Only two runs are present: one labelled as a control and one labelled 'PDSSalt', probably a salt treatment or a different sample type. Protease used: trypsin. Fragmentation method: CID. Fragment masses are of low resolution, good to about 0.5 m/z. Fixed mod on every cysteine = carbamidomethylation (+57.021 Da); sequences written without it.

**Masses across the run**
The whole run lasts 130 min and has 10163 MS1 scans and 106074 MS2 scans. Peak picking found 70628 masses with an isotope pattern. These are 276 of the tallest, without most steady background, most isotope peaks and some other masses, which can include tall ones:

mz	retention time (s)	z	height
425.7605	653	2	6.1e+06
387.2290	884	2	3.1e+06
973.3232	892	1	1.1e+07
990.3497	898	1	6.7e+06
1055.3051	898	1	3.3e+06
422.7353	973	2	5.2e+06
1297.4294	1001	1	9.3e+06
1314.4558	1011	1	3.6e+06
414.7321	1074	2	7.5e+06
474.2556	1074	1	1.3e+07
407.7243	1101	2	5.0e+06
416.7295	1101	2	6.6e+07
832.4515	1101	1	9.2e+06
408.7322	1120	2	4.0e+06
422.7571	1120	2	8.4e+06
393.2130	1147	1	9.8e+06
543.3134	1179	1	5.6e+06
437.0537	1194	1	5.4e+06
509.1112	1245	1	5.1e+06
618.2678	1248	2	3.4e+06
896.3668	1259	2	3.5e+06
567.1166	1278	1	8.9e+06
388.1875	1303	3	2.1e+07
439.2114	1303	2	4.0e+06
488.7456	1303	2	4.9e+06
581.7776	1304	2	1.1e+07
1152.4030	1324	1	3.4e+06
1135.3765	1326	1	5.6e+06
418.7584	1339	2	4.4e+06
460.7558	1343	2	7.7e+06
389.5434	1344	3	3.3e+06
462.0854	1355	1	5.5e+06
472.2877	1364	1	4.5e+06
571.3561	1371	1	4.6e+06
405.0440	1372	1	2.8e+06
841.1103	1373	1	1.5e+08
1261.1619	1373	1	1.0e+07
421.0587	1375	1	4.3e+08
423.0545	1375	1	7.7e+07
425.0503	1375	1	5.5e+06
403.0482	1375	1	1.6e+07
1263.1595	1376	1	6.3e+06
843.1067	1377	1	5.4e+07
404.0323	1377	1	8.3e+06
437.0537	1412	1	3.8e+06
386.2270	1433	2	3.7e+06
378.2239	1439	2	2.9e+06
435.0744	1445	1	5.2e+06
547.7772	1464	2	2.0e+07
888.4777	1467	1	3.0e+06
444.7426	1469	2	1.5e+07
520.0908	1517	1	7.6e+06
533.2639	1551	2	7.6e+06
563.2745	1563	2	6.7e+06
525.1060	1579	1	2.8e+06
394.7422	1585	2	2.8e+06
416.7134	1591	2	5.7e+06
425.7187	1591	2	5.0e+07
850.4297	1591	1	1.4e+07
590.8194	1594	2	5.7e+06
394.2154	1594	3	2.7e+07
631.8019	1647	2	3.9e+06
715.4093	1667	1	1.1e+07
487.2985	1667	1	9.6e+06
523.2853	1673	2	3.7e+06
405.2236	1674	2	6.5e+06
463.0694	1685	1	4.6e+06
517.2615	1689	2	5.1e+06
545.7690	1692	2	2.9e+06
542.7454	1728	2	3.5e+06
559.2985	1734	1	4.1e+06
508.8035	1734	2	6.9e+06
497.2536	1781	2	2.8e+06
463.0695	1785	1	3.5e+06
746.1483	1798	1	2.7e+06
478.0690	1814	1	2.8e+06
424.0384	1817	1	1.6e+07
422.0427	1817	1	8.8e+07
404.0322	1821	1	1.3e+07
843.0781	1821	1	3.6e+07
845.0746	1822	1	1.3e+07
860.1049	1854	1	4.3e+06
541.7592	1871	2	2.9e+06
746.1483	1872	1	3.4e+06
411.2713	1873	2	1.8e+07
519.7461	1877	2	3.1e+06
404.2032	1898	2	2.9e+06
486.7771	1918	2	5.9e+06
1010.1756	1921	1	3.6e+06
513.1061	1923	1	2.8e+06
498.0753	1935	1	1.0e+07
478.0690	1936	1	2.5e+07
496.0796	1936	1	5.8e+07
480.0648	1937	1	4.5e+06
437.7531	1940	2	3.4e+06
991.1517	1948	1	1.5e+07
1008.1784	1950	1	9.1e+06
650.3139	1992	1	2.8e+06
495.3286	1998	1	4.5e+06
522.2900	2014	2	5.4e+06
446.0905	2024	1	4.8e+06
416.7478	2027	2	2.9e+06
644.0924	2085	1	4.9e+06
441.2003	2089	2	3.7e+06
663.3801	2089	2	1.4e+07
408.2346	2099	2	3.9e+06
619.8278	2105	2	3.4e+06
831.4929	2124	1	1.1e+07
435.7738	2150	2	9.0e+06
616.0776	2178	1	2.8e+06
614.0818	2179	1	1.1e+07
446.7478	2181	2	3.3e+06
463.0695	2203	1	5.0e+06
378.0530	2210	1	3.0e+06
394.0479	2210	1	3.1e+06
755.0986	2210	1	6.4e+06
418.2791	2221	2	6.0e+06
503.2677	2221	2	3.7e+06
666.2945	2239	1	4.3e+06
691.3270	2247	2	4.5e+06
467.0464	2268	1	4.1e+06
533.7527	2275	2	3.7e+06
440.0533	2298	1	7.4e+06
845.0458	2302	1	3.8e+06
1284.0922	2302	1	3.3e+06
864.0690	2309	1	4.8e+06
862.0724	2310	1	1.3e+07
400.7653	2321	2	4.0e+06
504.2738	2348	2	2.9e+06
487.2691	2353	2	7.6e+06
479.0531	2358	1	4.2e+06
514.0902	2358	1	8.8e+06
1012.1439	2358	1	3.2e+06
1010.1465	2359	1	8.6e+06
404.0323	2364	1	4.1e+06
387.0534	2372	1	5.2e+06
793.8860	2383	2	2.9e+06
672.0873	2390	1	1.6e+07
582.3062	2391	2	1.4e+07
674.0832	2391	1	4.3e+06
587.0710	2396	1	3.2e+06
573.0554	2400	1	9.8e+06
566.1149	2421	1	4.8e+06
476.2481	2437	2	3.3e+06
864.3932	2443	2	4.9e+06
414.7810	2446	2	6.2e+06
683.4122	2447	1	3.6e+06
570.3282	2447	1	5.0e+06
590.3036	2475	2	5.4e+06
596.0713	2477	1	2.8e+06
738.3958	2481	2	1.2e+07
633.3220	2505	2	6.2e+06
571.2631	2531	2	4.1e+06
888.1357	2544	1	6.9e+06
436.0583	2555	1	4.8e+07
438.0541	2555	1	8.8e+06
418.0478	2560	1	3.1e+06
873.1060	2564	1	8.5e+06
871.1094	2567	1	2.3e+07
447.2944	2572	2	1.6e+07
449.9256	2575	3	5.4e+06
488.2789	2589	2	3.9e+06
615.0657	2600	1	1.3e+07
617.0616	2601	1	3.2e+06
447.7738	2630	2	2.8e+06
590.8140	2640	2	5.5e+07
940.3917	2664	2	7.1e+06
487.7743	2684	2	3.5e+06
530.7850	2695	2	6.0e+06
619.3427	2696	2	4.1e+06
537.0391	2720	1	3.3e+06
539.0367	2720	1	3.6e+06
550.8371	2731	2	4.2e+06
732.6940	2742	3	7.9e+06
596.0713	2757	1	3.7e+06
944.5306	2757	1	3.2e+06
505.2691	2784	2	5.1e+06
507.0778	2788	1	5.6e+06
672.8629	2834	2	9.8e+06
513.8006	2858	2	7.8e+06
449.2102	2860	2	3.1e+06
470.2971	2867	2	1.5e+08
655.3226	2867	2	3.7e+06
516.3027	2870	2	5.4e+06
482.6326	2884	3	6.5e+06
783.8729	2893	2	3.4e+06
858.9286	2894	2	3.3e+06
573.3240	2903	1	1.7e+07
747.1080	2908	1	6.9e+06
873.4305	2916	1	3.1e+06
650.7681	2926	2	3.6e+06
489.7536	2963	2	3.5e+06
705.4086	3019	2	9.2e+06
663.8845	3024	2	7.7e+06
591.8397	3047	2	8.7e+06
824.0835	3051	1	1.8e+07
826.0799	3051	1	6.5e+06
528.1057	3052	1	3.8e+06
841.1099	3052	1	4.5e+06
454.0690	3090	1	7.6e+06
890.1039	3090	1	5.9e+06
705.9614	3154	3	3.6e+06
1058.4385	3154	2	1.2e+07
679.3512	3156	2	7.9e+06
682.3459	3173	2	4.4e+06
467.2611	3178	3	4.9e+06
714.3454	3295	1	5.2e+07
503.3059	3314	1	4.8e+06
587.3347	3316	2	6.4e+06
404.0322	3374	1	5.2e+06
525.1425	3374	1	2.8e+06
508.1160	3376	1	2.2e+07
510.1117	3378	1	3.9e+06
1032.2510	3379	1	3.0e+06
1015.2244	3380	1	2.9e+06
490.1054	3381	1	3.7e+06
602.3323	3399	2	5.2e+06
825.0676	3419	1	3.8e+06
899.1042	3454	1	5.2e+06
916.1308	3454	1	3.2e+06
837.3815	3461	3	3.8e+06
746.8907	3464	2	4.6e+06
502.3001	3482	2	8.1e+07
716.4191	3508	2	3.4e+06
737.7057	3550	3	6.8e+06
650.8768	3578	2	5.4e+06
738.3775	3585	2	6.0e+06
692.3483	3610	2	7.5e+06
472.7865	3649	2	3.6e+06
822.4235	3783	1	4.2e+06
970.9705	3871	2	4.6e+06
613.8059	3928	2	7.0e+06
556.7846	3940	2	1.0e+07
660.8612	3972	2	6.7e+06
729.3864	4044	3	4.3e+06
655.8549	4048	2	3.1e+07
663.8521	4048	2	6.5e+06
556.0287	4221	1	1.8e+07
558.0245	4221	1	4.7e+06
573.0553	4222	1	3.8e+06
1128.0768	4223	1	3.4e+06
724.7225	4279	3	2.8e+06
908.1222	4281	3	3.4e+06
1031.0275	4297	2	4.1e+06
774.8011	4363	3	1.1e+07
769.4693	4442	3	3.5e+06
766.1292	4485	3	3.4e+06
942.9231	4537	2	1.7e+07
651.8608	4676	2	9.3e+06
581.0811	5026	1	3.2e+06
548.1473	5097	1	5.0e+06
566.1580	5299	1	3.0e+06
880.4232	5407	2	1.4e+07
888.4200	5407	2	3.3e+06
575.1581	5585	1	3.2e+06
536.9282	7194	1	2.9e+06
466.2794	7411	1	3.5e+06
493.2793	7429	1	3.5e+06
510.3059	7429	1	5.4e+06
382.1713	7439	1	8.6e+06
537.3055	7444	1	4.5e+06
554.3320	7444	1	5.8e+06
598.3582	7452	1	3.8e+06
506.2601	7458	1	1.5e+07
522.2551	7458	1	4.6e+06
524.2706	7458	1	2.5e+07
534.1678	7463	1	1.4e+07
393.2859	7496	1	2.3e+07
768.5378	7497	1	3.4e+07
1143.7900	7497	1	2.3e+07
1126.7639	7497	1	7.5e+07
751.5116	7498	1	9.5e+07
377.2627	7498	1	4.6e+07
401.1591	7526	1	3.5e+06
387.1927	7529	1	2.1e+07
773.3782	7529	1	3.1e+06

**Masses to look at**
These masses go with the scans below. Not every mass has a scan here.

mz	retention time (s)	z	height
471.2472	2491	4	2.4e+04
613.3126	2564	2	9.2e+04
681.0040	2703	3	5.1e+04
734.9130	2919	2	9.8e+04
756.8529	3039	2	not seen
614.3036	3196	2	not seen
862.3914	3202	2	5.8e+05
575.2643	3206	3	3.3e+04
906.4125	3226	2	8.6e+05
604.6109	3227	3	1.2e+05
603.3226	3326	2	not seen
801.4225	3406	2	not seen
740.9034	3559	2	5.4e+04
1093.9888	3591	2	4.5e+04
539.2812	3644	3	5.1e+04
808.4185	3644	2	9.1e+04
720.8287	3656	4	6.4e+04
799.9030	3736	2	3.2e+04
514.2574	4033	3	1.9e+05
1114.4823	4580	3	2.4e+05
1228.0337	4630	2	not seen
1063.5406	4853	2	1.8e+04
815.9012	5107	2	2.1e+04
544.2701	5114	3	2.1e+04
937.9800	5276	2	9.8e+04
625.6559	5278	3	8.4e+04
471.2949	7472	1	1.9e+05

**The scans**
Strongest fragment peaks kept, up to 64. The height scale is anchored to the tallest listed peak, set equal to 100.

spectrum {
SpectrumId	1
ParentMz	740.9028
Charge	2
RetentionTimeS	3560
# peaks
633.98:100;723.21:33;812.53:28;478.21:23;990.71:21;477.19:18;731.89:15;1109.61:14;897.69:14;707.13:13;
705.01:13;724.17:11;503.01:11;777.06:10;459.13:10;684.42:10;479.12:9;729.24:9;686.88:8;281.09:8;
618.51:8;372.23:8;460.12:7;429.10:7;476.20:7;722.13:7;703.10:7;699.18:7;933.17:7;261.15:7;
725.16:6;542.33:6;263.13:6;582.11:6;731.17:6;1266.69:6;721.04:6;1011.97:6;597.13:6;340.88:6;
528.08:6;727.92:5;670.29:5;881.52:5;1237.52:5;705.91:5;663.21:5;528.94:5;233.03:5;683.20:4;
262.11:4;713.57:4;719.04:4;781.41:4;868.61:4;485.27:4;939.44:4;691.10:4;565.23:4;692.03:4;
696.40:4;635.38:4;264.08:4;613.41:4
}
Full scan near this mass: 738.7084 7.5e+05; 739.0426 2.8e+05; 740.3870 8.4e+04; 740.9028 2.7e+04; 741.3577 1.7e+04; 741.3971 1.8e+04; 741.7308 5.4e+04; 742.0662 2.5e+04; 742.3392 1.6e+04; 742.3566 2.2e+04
Proposed sequence: ITPADVEAAAGIQPK [99%]
Labelled peaks: 372.23: y3; 485.27: y4; 542.33: y5; 613.41: y6; 684.42: y7; 1266.69: y13; 633.98: y13++; 868.61: b9; 939.44: b10; 1109.61: b12; 1237.52: b13; 731.89: p-H2O++

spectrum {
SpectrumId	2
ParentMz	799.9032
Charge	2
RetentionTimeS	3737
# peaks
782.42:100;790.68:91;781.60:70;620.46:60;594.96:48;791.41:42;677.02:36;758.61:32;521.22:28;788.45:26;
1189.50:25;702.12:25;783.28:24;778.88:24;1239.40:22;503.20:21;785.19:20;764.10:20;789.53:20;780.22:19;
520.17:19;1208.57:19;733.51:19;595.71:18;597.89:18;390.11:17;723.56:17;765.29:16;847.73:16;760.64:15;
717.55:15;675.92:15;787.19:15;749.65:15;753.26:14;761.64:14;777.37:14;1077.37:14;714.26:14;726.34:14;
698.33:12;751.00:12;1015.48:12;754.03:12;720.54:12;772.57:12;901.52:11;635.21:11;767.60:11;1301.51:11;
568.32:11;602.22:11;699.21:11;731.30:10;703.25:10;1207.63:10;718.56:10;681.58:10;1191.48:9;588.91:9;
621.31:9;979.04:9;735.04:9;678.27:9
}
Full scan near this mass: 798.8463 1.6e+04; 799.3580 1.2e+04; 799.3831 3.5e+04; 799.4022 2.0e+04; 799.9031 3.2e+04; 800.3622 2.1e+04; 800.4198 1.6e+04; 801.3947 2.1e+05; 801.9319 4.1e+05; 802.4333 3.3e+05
Proposed sequence: FTNGYNLADVISQR as its M+1 isotope [95%]
Labelled peaks: 390.11: y3; 503.20: y4; 602.22: y5; 717.55: y6; 788.45: y7; 901.52: y8; 1015.48: y9; 1208.57: b11; 1191.48: b11-NH3; 790.68: p-H2O++

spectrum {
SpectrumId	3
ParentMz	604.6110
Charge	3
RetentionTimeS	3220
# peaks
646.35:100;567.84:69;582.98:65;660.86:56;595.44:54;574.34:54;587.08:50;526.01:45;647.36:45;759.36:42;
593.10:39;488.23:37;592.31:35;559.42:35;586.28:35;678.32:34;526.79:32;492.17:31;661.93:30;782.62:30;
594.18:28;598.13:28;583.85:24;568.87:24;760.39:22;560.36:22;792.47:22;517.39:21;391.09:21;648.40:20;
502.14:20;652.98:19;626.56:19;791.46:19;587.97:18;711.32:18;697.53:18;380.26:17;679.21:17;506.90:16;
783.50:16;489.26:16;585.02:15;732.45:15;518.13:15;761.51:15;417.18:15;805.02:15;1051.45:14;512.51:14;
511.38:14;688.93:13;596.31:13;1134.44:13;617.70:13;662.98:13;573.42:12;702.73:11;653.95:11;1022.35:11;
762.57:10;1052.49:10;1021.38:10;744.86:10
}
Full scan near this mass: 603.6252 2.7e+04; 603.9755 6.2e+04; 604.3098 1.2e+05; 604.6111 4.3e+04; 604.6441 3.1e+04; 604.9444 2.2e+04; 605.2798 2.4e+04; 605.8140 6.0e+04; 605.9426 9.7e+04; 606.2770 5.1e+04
Proposed sequence: NANYQDESVLWTESR [85%]; another sequence or form [15%]
Labelled peaks: 391.09: y3; 492.17: y4; 678.32: y5; 791.46: y6; 1021.38: b9; 511.38: b9++; 1134.44: b10; 567.84: b10++; 660.86: b11++; 711.32: b12++; 679.21: y5 isotope

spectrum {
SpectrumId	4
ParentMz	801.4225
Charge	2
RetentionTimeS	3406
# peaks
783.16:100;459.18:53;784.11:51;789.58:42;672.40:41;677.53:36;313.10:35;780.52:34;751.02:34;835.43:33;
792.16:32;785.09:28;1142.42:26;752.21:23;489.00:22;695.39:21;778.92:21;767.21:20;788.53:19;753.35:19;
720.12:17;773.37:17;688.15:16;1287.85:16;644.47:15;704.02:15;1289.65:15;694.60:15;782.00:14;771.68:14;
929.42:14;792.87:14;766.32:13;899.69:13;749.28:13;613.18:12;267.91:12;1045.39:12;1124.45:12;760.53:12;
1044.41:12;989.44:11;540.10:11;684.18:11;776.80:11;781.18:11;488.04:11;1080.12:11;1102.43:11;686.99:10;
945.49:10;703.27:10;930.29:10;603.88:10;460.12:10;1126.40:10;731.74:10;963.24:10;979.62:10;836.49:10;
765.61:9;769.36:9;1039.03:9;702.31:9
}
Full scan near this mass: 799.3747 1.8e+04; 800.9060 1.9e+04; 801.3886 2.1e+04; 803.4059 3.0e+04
Proposed sequence: VIAESLSEEEIGGLR [60%]; another sequence or form [40%]
Labelled peaks: 644.47: y6; 773.37: y7; 989.44: y9; 1102.43: y10; 695.39: y13++; 613.18: b6; 792.16: p-H2O++

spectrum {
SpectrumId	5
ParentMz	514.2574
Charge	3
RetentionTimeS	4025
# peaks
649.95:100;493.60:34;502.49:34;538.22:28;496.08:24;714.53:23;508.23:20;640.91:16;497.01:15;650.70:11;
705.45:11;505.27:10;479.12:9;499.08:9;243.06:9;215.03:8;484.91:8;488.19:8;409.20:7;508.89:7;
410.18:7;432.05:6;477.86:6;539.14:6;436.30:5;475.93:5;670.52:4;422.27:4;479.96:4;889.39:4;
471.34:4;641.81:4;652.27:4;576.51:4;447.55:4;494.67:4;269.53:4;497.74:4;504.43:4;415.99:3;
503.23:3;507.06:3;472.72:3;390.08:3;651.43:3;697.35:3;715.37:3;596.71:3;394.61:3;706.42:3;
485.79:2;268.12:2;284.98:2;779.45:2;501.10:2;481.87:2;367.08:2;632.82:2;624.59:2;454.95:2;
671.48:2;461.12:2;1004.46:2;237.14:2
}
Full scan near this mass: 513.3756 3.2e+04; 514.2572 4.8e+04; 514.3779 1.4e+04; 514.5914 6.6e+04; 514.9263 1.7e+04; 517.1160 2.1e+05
Proposed sequence: LEFHFNTNPFFK [99%]
Labelled peaks: 538.22: y4; 652.27: y5; 576.51: y9++; 649.95: y10++; 714.53: y11++; 243.06: b2; 390.08: b3; 889.39: b7; 502.49: b8++; 640.91: y10-H2O++; 705.45: y11-H2O++; 215.03: a2; 493.60: b8-H2O++ or b8-NH3++; 539.14: y4 isotope

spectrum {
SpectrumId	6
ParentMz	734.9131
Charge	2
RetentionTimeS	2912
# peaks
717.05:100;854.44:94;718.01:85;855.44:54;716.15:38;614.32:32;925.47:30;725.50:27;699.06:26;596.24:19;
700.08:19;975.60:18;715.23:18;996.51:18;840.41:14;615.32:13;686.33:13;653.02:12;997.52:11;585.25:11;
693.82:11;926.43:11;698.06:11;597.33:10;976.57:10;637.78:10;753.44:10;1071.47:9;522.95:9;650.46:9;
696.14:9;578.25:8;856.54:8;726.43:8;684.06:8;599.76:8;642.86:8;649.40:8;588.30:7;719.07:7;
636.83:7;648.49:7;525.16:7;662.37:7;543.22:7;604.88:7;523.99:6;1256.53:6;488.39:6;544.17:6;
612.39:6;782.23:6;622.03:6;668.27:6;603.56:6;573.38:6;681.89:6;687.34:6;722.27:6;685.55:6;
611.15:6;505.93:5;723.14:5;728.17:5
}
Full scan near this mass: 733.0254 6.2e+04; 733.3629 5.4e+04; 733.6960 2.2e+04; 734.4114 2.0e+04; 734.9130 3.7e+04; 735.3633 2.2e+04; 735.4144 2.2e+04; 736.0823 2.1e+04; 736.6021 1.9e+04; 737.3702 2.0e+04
Proposed sequence: LASSLAAPATPAELR as its M+1 isotope [90%]
Labelled peaks: 488.39: y4; 585.25: y5; 686.33: y6; 854.44: y8; 925.47: y9; 996.51: y10; 543.22: b6; 614.32: b7; 668.27: y6-H2O; 596.24: b7-H2O; 725.50: p-H2O++; 615.32: b7 isotope; 687.34: y6 isotope; 855.44: y8 isotope; 926.43: y9 isotope; 997.52: y10 isotope

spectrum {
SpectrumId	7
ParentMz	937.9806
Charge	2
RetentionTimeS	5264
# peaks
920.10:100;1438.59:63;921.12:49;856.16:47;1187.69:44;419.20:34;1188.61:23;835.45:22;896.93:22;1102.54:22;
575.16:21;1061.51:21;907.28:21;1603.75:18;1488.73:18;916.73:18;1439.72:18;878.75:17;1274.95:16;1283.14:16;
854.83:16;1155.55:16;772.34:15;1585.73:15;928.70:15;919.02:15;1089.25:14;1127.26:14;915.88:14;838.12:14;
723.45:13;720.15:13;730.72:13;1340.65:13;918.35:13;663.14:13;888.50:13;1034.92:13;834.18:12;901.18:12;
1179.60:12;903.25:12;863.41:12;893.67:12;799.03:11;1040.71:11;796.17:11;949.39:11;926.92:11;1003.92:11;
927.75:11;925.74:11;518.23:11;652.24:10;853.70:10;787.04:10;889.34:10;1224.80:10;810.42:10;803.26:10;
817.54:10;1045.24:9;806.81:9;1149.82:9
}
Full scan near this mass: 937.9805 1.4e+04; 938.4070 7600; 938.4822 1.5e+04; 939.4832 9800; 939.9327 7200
Proposed sequence: SDALYTYILDTTVFPR [99%]
Labelled peaks: 419.20: y3; 518.23: y4; 835.45: y7; 1061.51: y9; 1488.73: y12; 1155.55: b10; 1603.75: b14; 1438.59: b13-H2O; 1585.73: b14-H2O; 1439.72: b13-H2O isotope

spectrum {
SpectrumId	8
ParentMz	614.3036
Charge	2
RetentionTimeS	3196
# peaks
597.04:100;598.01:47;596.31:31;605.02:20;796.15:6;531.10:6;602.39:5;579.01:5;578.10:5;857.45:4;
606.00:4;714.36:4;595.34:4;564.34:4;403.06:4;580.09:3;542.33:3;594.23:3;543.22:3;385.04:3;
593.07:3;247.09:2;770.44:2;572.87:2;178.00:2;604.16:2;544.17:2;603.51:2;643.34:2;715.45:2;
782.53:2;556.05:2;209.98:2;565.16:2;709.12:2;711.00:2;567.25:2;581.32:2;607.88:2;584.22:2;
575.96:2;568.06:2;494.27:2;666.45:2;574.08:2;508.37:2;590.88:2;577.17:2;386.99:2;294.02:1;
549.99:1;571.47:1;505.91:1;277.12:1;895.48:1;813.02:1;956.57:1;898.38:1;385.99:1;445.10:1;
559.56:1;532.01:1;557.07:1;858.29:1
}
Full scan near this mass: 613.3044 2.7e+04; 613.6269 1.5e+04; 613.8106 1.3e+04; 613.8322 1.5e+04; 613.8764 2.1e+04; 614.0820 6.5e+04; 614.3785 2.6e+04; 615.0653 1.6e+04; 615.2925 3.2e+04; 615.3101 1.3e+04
Proposed sequence: AAEVSEFFATR [90%]
Labelled peaks: 770.44: y6; 857.45: y7; 579.01: y10++; 605.02: p-H2O++; 858.29: y7 isotope

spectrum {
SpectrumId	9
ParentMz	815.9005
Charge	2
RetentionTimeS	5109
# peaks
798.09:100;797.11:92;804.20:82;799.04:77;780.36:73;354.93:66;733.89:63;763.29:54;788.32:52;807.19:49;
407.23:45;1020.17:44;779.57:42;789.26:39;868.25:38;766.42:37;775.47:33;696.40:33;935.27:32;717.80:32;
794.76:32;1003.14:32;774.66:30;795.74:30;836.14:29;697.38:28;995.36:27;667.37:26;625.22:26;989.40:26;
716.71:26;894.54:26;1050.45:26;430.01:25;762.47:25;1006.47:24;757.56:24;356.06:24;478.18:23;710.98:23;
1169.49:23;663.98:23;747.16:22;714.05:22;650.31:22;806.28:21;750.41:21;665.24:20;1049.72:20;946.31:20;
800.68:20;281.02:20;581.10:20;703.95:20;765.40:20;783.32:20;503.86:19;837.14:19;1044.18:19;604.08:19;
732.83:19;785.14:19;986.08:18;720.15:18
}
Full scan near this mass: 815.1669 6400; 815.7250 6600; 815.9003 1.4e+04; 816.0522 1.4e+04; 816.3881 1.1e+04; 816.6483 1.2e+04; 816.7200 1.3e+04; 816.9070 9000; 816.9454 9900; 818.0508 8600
Proposed sequence: DLEEYIATAYSSIR [90%]
Labelled peaks: 625.22: y5; 696.40: y6; 797.11: y7; 868.25: y8; 650.31: b5; 763.29: b6; 935.27: b8; 1006.47: b9; 1169.49: b10; 807.19: p-H2O++

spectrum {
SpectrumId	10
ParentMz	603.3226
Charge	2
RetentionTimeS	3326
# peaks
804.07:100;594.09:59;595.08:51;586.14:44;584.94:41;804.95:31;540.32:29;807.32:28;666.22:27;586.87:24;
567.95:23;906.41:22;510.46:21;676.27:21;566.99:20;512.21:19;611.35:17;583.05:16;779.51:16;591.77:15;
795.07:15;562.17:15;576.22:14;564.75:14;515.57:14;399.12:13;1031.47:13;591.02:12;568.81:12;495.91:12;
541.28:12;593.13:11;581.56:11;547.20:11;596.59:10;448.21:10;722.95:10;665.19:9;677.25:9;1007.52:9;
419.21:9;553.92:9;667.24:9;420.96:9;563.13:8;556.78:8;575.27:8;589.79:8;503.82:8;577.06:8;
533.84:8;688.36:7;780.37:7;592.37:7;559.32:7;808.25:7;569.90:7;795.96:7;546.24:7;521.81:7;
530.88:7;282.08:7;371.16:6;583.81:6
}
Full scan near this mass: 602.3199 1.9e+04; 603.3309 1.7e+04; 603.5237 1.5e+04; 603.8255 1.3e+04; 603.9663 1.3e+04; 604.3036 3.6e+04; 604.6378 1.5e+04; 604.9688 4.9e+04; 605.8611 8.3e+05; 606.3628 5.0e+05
Proposed sequence: VSIVMEQMIR [99%]
Labelled peaks: 419.21: y3; 547.20: y4; 676.27: y5; 807.32: y6; 906.41: y7; 510.46: y8++; 553.92: y9++; 399.12: b4; 1031.47: b9; 282.08: b3-H2O; 512.21: b5-H2O; 371.16: a4; 594.09: p-H2O++; 677.25: y5 isotope; 808.25: y6 isotope

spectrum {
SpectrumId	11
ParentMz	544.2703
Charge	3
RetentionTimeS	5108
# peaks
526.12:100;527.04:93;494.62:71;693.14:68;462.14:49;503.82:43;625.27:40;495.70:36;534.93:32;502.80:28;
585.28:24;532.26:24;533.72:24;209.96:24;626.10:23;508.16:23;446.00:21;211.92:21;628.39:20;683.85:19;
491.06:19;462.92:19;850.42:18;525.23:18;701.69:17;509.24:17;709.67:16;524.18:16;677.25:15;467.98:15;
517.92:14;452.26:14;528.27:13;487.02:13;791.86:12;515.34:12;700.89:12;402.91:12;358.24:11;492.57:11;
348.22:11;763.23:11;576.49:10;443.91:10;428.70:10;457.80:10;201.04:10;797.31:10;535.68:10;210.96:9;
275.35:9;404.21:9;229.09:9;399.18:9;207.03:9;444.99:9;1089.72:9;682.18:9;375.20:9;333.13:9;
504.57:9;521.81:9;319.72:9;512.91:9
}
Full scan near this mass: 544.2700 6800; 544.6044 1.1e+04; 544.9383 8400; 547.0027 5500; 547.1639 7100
Same neutral mass as scan 9, at another charge and at about the same time. The peaks in common include that scan's b6, y5 and y7.
Proposed sequence: DLEEYIATAYSSIR [99%]
Labelled peaks: 375.20: y3; 462.14: y4; 625.27: y5; 797.31: y7; 399.18: y7++; 229.09: b2; 487.02: b4; 763.23: b6; 503.82: b9++; 585.28: b10++; 494.62: b9-H2O++; 576.49: b10-H2O++; 201.04: a2; 358.24: b3 or y3-NH3

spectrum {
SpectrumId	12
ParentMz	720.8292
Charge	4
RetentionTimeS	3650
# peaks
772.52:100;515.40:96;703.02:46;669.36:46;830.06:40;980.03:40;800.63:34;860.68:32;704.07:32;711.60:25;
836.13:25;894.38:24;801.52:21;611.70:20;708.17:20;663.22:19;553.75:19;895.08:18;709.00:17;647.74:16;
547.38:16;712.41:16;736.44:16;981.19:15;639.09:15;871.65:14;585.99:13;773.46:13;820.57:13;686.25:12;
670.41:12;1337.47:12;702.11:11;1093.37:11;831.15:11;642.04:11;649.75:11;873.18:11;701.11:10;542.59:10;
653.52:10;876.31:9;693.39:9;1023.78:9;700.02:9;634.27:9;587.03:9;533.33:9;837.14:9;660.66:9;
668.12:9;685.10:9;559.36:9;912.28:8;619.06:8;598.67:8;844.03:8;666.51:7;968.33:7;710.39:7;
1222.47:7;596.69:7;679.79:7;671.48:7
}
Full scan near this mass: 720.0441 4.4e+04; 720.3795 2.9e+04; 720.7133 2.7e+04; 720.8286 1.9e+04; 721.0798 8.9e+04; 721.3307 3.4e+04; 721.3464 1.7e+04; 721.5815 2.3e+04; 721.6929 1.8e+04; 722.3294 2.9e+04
Proposed sequence: DWDDREYIEDPDAVKPEGYDSIPR [90%]
Labelled peaks: 666.51: y12++; 772.52: y14++; 515.40: y14+++; 830.06: y15++; 894.38: y16++; 596.69: y16+++; 1093.37: b8; 547.38: b8++; 1222.47: b9; 1337.47: b10; 669.36: b10++; 860.68: b14++ or y22+++

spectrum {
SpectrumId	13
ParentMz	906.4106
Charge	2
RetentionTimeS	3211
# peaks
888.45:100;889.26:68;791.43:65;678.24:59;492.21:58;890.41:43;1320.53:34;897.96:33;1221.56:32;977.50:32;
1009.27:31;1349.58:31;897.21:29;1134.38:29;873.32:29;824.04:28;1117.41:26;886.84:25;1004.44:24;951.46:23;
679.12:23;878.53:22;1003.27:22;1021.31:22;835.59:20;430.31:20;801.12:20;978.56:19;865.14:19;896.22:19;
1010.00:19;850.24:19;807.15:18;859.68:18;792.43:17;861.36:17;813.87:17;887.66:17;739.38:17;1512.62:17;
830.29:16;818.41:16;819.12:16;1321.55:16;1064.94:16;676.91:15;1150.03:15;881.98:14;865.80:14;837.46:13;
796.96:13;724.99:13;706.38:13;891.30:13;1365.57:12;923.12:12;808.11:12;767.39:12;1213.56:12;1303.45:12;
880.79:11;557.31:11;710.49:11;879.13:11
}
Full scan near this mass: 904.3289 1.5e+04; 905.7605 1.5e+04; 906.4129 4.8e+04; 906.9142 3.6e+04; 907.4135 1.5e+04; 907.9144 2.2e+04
The same neutral mass as scan 3, at another charge and at about the same time. Shared peaks include scan 3's b9, b10, y4, y5 and y6.
Proposed sequence: NANYQDESVLWTESR [99%]
Labelled peaks: 492.21: y4; 678.24: y5; 791.43: y6; 890.41: y7; 977.50: y8; 1221.56: y10; 1349.58: y11; 1512.62: y12; 813.87: y13++; 706.38: b6; 1021.31: b9; 1134.38: b10; 1320.53: b11; 1003.27: b9-H2O; 1004.44: b9-NH3; 1117.41: b10-NH3; 1303.45: b11-NH3; 679.12: y5 isotope; 792.43: y6 isotope; 891.30: y7 isotope; 978.56: y8 isotope; 1321.55: b11 isotope

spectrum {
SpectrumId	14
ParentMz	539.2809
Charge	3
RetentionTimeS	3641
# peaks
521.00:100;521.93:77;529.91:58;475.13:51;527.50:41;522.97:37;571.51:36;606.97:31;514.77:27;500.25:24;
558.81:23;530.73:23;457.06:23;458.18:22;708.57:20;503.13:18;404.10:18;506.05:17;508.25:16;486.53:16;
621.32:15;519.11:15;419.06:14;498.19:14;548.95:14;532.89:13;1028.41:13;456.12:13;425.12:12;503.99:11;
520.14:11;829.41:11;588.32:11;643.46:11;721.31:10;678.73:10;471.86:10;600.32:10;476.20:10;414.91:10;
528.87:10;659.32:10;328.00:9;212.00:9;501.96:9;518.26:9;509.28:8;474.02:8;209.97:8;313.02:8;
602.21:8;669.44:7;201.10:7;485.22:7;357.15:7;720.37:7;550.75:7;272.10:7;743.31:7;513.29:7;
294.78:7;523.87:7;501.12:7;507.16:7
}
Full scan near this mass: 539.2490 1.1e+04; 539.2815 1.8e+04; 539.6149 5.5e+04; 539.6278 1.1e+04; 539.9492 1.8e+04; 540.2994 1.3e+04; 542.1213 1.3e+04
Proposed sequence: SLEGLTVEQALADNR [99%]
Labelled peaks: 404.10: y3; 475.13: y4; 588.32: y5; 294.78: y5++; 659.32: y6; 508.25: y9++; 558.81: y10++; 708.57: y13++; 201.10: b2; 500.25: b5; 829.41: b8; 1028.41: b10; 514.77: b10++; 571.51: b11++; 606.97: b12++; 721.31: b14++; 272.10: y2-NH3; 457.06: y4-H2O; 476.20: y4 isotope; 501.12: b5 isotope

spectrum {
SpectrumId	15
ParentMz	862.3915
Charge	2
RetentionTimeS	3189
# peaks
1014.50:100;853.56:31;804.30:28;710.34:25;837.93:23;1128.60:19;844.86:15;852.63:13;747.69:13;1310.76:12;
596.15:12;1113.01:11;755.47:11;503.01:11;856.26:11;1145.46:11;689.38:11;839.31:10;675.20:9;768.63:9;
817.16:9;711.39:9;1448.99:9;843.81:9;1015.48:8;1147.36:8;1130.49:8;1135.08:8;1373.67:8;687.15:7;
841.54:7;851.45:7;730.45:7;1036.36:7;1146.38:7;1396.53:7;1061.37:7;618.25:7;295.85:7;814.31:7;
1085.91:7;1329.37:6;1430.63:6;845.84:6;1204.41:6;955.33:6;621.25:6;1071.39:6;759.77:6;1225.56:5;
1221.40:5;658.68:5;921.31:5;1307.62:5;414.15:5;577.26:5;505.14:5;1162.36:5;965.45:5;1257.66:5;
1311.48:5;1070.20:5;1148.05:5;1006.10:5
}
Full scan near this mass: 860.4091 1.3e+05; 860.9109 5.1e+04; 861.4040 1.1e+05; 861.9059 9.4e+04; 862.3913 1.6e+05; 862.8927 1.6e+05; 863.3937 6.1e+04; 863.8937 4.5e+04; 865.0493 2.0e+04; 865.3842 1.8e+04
Proposed sequence: STYDENPLDADNLTR [99%]
Labelled peaks: 503.01: y4; 618.25: y5; 689.38: y6; 804.30: y7; 1014.50: y9; 1128.60: y10; 1257.66: y11; 768.63: y13++; 596.15: b5; 710.34: b6; 1221.40: b11; 1204.41: b11-NH3; 1430.63: b13-H2O; 1307.62: a12; 853.56: p-H2O++; 711.39: b6 isotope; 1015.48: y9 isotope

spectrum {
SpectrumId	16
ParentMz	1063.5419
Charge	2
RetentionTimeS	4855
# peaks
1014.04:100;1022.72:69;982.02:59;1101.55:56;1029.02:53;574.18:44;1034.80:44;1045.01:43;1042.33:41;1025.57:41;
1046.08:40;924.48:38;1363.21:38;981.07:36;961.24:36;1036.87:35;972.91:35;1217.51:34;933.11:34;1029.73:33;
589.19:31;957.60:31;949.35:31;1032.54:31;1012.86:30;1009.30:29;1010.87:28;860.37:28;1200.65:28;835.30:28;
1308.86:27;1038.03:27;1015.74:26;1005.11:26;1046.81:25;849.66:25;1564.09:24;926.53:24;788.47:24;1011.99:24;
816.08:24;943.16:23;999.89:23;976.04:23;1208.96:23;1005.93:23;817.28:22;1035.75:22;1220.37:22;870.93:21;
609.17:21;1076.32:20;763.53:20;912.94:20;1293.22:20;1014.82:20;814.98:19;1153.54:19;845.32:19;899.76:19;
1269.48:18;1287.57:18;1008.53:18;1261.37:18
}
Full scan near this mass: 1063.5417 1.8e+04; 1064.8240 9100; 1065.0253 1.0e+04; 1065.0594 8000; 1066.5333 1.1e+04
Proposed sequence: LVGYNTDYVGAISAIEDGIR [80%]; another sequence or form [20%]
Labelled peaks: 589.19: y5; 860.37: y8; 1101.55: y11; 1200.65: y12; 957.60: y18++; 763.53: b7; 926.53: b8; 1025.57: b9; 1153.54: b11; 1008.53: b9-NH3

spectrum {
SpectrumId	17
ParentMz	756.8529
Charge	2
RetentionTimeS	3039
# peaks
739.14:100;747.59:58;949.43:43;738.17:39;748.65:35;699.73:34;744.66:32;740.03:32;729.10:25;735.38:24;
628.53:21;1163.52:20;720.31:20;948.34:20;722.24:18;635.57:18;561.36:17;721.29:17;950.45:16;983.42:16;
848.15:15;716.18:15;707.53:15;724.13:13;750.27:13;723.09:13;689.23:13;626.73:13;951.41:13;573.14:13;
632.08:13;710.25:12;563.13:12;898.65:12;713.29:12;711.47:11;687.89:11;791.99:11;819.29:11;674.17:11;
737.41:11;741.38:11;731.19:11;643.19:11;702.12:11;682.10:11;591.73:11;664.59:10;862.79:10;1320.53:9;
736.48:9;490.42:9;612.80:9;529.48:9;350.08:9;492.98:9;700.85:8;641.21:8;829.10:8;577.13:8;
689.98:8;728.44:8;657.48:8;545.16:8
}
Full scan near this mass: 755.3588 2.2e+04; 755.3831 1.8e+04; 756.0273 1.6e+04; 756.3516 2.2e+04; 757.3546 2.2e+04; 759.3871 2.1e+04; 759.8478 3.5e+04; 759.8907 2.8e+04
Proposed sequence: SYVSQEDVDMAIR [98%]
Labelled peaks: 490.42: y4; 819.29: y7; 948.34: y8; 1163.52: y10; 632.08: y11++; 713.29: y12++; 350.08: b3; 1320.53: b12-H2O; 747.59: p-H2O++

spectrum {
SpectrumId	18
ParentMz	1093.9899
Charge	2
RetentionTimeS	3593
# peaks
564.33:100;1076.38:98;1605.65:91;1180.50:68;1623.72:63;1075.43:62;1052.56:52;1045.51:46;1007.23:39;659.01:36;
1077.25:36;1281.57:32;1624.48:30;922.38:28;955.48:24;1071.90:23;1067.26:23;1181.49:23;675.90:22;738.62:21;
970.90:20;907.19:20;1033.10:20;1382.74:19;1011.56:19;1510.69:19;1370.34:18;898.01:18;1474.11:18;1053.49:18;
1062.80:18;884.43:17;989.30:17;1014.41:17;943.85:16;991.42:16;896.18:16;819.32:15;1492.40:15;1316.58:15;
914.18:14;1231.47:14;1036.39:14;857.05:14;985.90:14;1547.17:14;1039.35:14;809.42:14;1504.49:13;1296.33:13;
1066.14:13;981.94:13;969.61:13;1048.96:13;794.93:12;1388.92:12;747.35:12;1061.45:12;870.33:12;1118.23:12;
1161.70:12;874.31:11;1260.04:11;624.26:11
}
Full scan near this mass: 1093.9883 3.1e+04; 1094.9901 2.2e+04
Proposed sequence: DEDDTTGATTPYTAAIPEYR [90%]
Labelled peaks: 564.33: y4; 819.32: y7; 1180.50: y10; 1281.57: y11; 1382.74: y12; 857.05: y16++; 1007.23: b10; 1623.72: b16; 989.30: b10-H2O; 1605.65: b16-H2O; 1510.69: y14 or b15; 1181.49: y10 isotope

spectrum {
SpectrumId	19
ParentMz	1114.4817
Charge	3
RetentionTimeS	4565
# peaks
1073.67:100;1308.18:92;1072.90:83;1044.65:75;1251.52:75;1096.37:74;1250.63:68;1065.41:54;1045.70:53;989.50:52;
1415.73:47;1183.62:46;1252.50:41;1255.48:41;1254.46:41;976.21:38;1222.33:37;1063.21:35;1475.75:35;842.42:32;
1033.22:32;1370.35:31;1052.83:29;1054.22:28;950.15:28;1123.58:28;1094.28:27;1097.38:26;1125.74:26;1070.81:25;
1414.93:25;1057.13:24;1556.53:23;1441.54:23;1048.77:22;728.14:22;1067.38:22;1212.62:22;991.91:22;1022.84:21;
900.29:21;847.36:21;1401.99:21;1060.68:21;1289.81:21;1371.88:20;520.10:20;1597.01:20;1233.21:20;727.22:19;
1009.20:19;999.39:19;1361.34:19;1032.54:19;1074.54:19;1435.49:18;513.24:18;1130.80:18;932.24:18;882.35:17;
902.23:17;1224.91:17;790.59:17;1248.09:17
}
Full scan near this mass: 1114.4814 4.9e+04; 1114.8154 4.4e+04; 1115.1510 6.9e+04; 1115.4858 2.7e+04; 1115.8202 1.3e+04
Proposed sequence: LNEGVDVDGPEEGEGDSDYIQFEDEDIDKI [90%]
Labelled peaks: 847.36: y7; 976.21: y8; 1123.58: y9; 1251.52: y10; 1044.65: y18++; 1222.33: y21++; 1250.63: y22++; 1308.18: y23++; 1414.93: y25++; 513.24: b5; 727.22: b7; 842.42: b8; 1254.46: b12; 989.50: b19++; 1183.62: b22++; 1248.09: b23++; 1370.35: b25++; 882.35: b9-NH3; 1252.50: y10 isotope

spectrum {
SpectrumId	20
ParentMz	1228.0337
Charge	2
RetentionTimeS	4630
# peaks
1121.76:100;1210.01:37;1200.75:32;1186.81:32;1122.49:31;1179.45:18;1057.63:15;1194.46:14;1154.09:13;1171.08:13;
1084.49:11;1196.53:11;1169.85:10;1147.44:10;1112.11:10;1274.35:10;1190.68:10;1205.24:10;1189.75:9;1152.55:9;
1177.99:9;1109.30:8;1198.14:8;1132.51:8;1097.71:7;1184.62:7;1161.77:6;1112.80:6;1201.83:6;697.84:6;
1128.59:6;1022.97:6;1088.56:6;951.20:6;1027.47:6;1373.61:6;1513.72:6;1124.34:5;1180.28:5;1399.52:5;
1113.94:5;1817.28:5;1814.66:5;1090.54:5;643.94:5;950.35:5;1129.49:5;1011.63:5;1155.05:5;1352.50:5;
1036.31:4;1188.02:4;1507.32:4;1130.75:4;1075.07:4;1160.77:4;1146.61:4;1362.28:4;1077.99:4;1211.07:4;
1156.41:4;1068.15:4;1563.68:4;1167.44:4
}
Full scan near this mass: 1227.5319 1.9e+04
Proposed sequence: LVPCGLGDDDQCIEDDFTAWK as its M+1 isotope [75%]; another sequence or form [25%]
Labelled peaks: 1011.63: y8; 1124.34: y9; 1814.66: y15; 1121.76: y19++; 1171.08: y20++; 1152.55: b11-H2O

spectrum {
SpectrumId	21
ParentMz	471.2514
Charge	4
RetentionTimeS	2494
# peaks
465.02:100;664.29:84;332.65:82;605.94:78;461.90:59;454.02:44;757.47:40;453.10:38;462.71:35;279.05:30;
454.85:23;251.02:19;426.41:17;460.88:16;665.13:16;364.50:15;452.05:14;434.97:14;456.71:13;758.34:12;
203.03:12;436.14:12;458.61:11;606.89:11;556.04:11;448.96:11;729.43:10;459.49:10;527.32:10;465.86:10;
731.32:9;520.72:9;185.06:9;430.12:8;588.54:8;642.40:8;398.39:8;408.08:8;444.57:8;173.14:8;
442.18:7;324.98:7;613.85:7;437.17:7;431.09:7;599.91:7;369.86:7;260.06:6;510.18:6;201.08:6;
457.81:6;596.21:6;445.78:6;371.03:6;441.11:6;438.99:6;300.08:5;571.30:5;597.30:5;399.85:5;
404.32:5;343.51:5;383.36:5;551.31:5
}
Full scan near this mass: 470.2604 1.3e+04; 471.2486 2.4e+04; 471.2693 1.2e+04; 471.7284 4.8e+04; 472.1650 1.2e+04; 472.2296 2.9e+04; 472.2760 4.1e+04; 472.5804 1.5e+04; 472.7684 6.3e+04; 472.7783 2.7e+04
Proposed sequence: unknown

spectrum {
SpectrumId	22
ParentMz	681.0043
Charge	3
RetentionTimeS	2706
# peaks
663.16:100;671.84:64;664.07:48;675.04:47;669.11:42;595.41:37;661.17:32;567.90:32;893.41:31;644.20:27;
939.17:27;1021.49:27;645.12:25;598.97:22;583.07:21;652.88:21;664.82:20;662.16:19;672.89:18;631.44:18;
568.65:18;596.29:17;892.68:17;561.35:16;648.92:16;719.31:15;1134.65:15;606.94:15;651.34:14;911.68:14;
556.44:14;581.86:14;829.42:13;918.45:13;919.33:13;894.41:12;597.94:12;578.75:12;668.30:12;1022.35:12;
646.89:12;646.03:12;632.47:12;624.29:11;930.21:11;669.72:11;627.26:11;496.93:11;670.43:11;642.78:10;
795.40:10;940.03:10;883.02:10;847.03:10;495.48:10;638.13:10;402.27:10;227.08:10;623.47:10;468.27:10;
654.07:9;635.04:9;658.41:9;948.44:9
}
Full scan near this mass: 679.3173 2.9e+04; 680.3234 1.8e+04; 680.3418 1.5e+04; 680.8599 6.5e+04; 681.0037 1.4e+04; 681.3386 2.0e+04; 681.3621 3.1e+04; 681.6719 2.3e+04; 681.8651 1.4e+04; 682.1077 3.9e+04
Proposed sequence: EQGHSVVLSDADSTFHAIK [99%]
Labelled peaks: 468.27: y4; 402.27: y7++; 918.45: y8; 495.48: y9++; 652.88: y12++; 795.40: y15++; 892.68: y17++; 595.41: y17+++; 663.16: b13++; 719.31: b7-H2O; 638.13: b6 or y18+++; 675.04: p-H2O+++

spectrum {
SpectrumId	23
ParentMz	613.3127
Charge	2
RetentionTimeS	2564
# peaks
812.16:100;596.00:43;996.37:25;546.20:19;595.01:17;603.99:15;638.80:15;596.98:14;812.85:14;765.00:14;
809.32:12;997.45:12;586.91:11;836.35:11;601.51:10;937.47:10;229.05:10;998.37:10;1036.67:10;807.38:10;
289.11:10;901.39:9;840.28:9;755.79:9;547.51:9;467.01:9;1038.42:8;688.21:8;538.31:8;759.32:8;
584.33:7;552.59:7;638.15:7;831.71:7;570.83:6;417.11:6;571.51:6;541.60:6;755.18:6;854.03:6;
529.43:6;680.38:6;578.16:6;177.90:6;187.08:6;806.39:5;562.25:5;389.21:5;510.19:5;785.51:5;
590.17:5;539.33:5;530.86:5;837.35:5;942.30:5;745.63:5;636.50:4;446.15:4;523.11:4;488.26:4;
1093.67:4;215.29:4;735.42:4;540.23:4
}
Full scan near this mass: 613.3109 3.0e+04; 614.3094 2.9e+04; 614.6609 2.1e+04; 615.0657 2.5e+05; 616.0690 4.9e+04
Proposed sequence: GPAVAAAAAEGAVGN [99%]
Labelled peaks: 289.11: y3; 417.11: y5; 546.20: y6; 688.21: y8; 759.32: y9; 901.39: y11; 538.31: b7; 680.38: b9; 809.32: b10; 937.47: b12; 1093.67: b14

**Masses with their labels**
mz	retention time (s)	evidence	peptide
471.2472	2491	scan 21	unknown
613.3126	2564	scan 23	GPAVAAAAAEGAVGN
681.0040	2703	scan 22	EQGHSVVLSDADSTFHAIK
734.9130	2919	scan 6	LASSLAAPATPAELR as its M+1 isotope
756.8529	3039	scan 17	SYVSQEDVDMAIR
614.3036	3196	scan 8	AAEVSEFFATR
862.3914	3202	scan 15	STYDENPLDADNLTR
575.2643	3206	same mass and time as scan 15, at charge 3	STYDENPLDADNLTR
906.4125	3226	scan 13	NANYQDESVLWTESR
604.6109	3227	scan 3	NANYQDESVLWTESR
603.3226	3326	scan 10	VSIVMEQMIR
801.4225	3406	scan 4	VIAESLSEEEIGGLR (uncertain)
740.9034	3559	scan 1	ITPADVEAAAGIQPK
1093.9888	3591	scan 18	DEDDTTGATTPYTAAIPEYR
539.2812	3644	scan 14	SLEGLTVEQALADNR
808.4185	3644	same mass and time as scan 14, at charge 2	SLEGLTVEQALADNR
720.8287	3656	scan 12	DWDDREYIEDPDAVKPEGYDSIPR
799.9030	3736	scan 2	FTNGYNLADVISQR as its M+1 isotope
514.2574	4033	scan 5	LEFHFNTNPFFK
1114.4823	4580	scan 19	LNEGVDVDGPEEGEGDSDYIQFEDEDIDKI
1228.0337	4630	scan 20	LVPCGLGDDDQCIEDDFTAWK as its M+1 isotope (uncertain)
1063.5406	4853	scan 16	LVGYNTDYVGAISAIEDGIR (uncertain)
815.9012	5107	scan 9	DLEEYIATAYSSIR
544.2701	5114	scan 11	DLEEYIATAYSSIR
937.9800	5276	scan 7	SDALYTYILDTTVFPR
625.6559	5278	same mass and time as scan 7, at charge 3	SDALYTYILDTTVFPR
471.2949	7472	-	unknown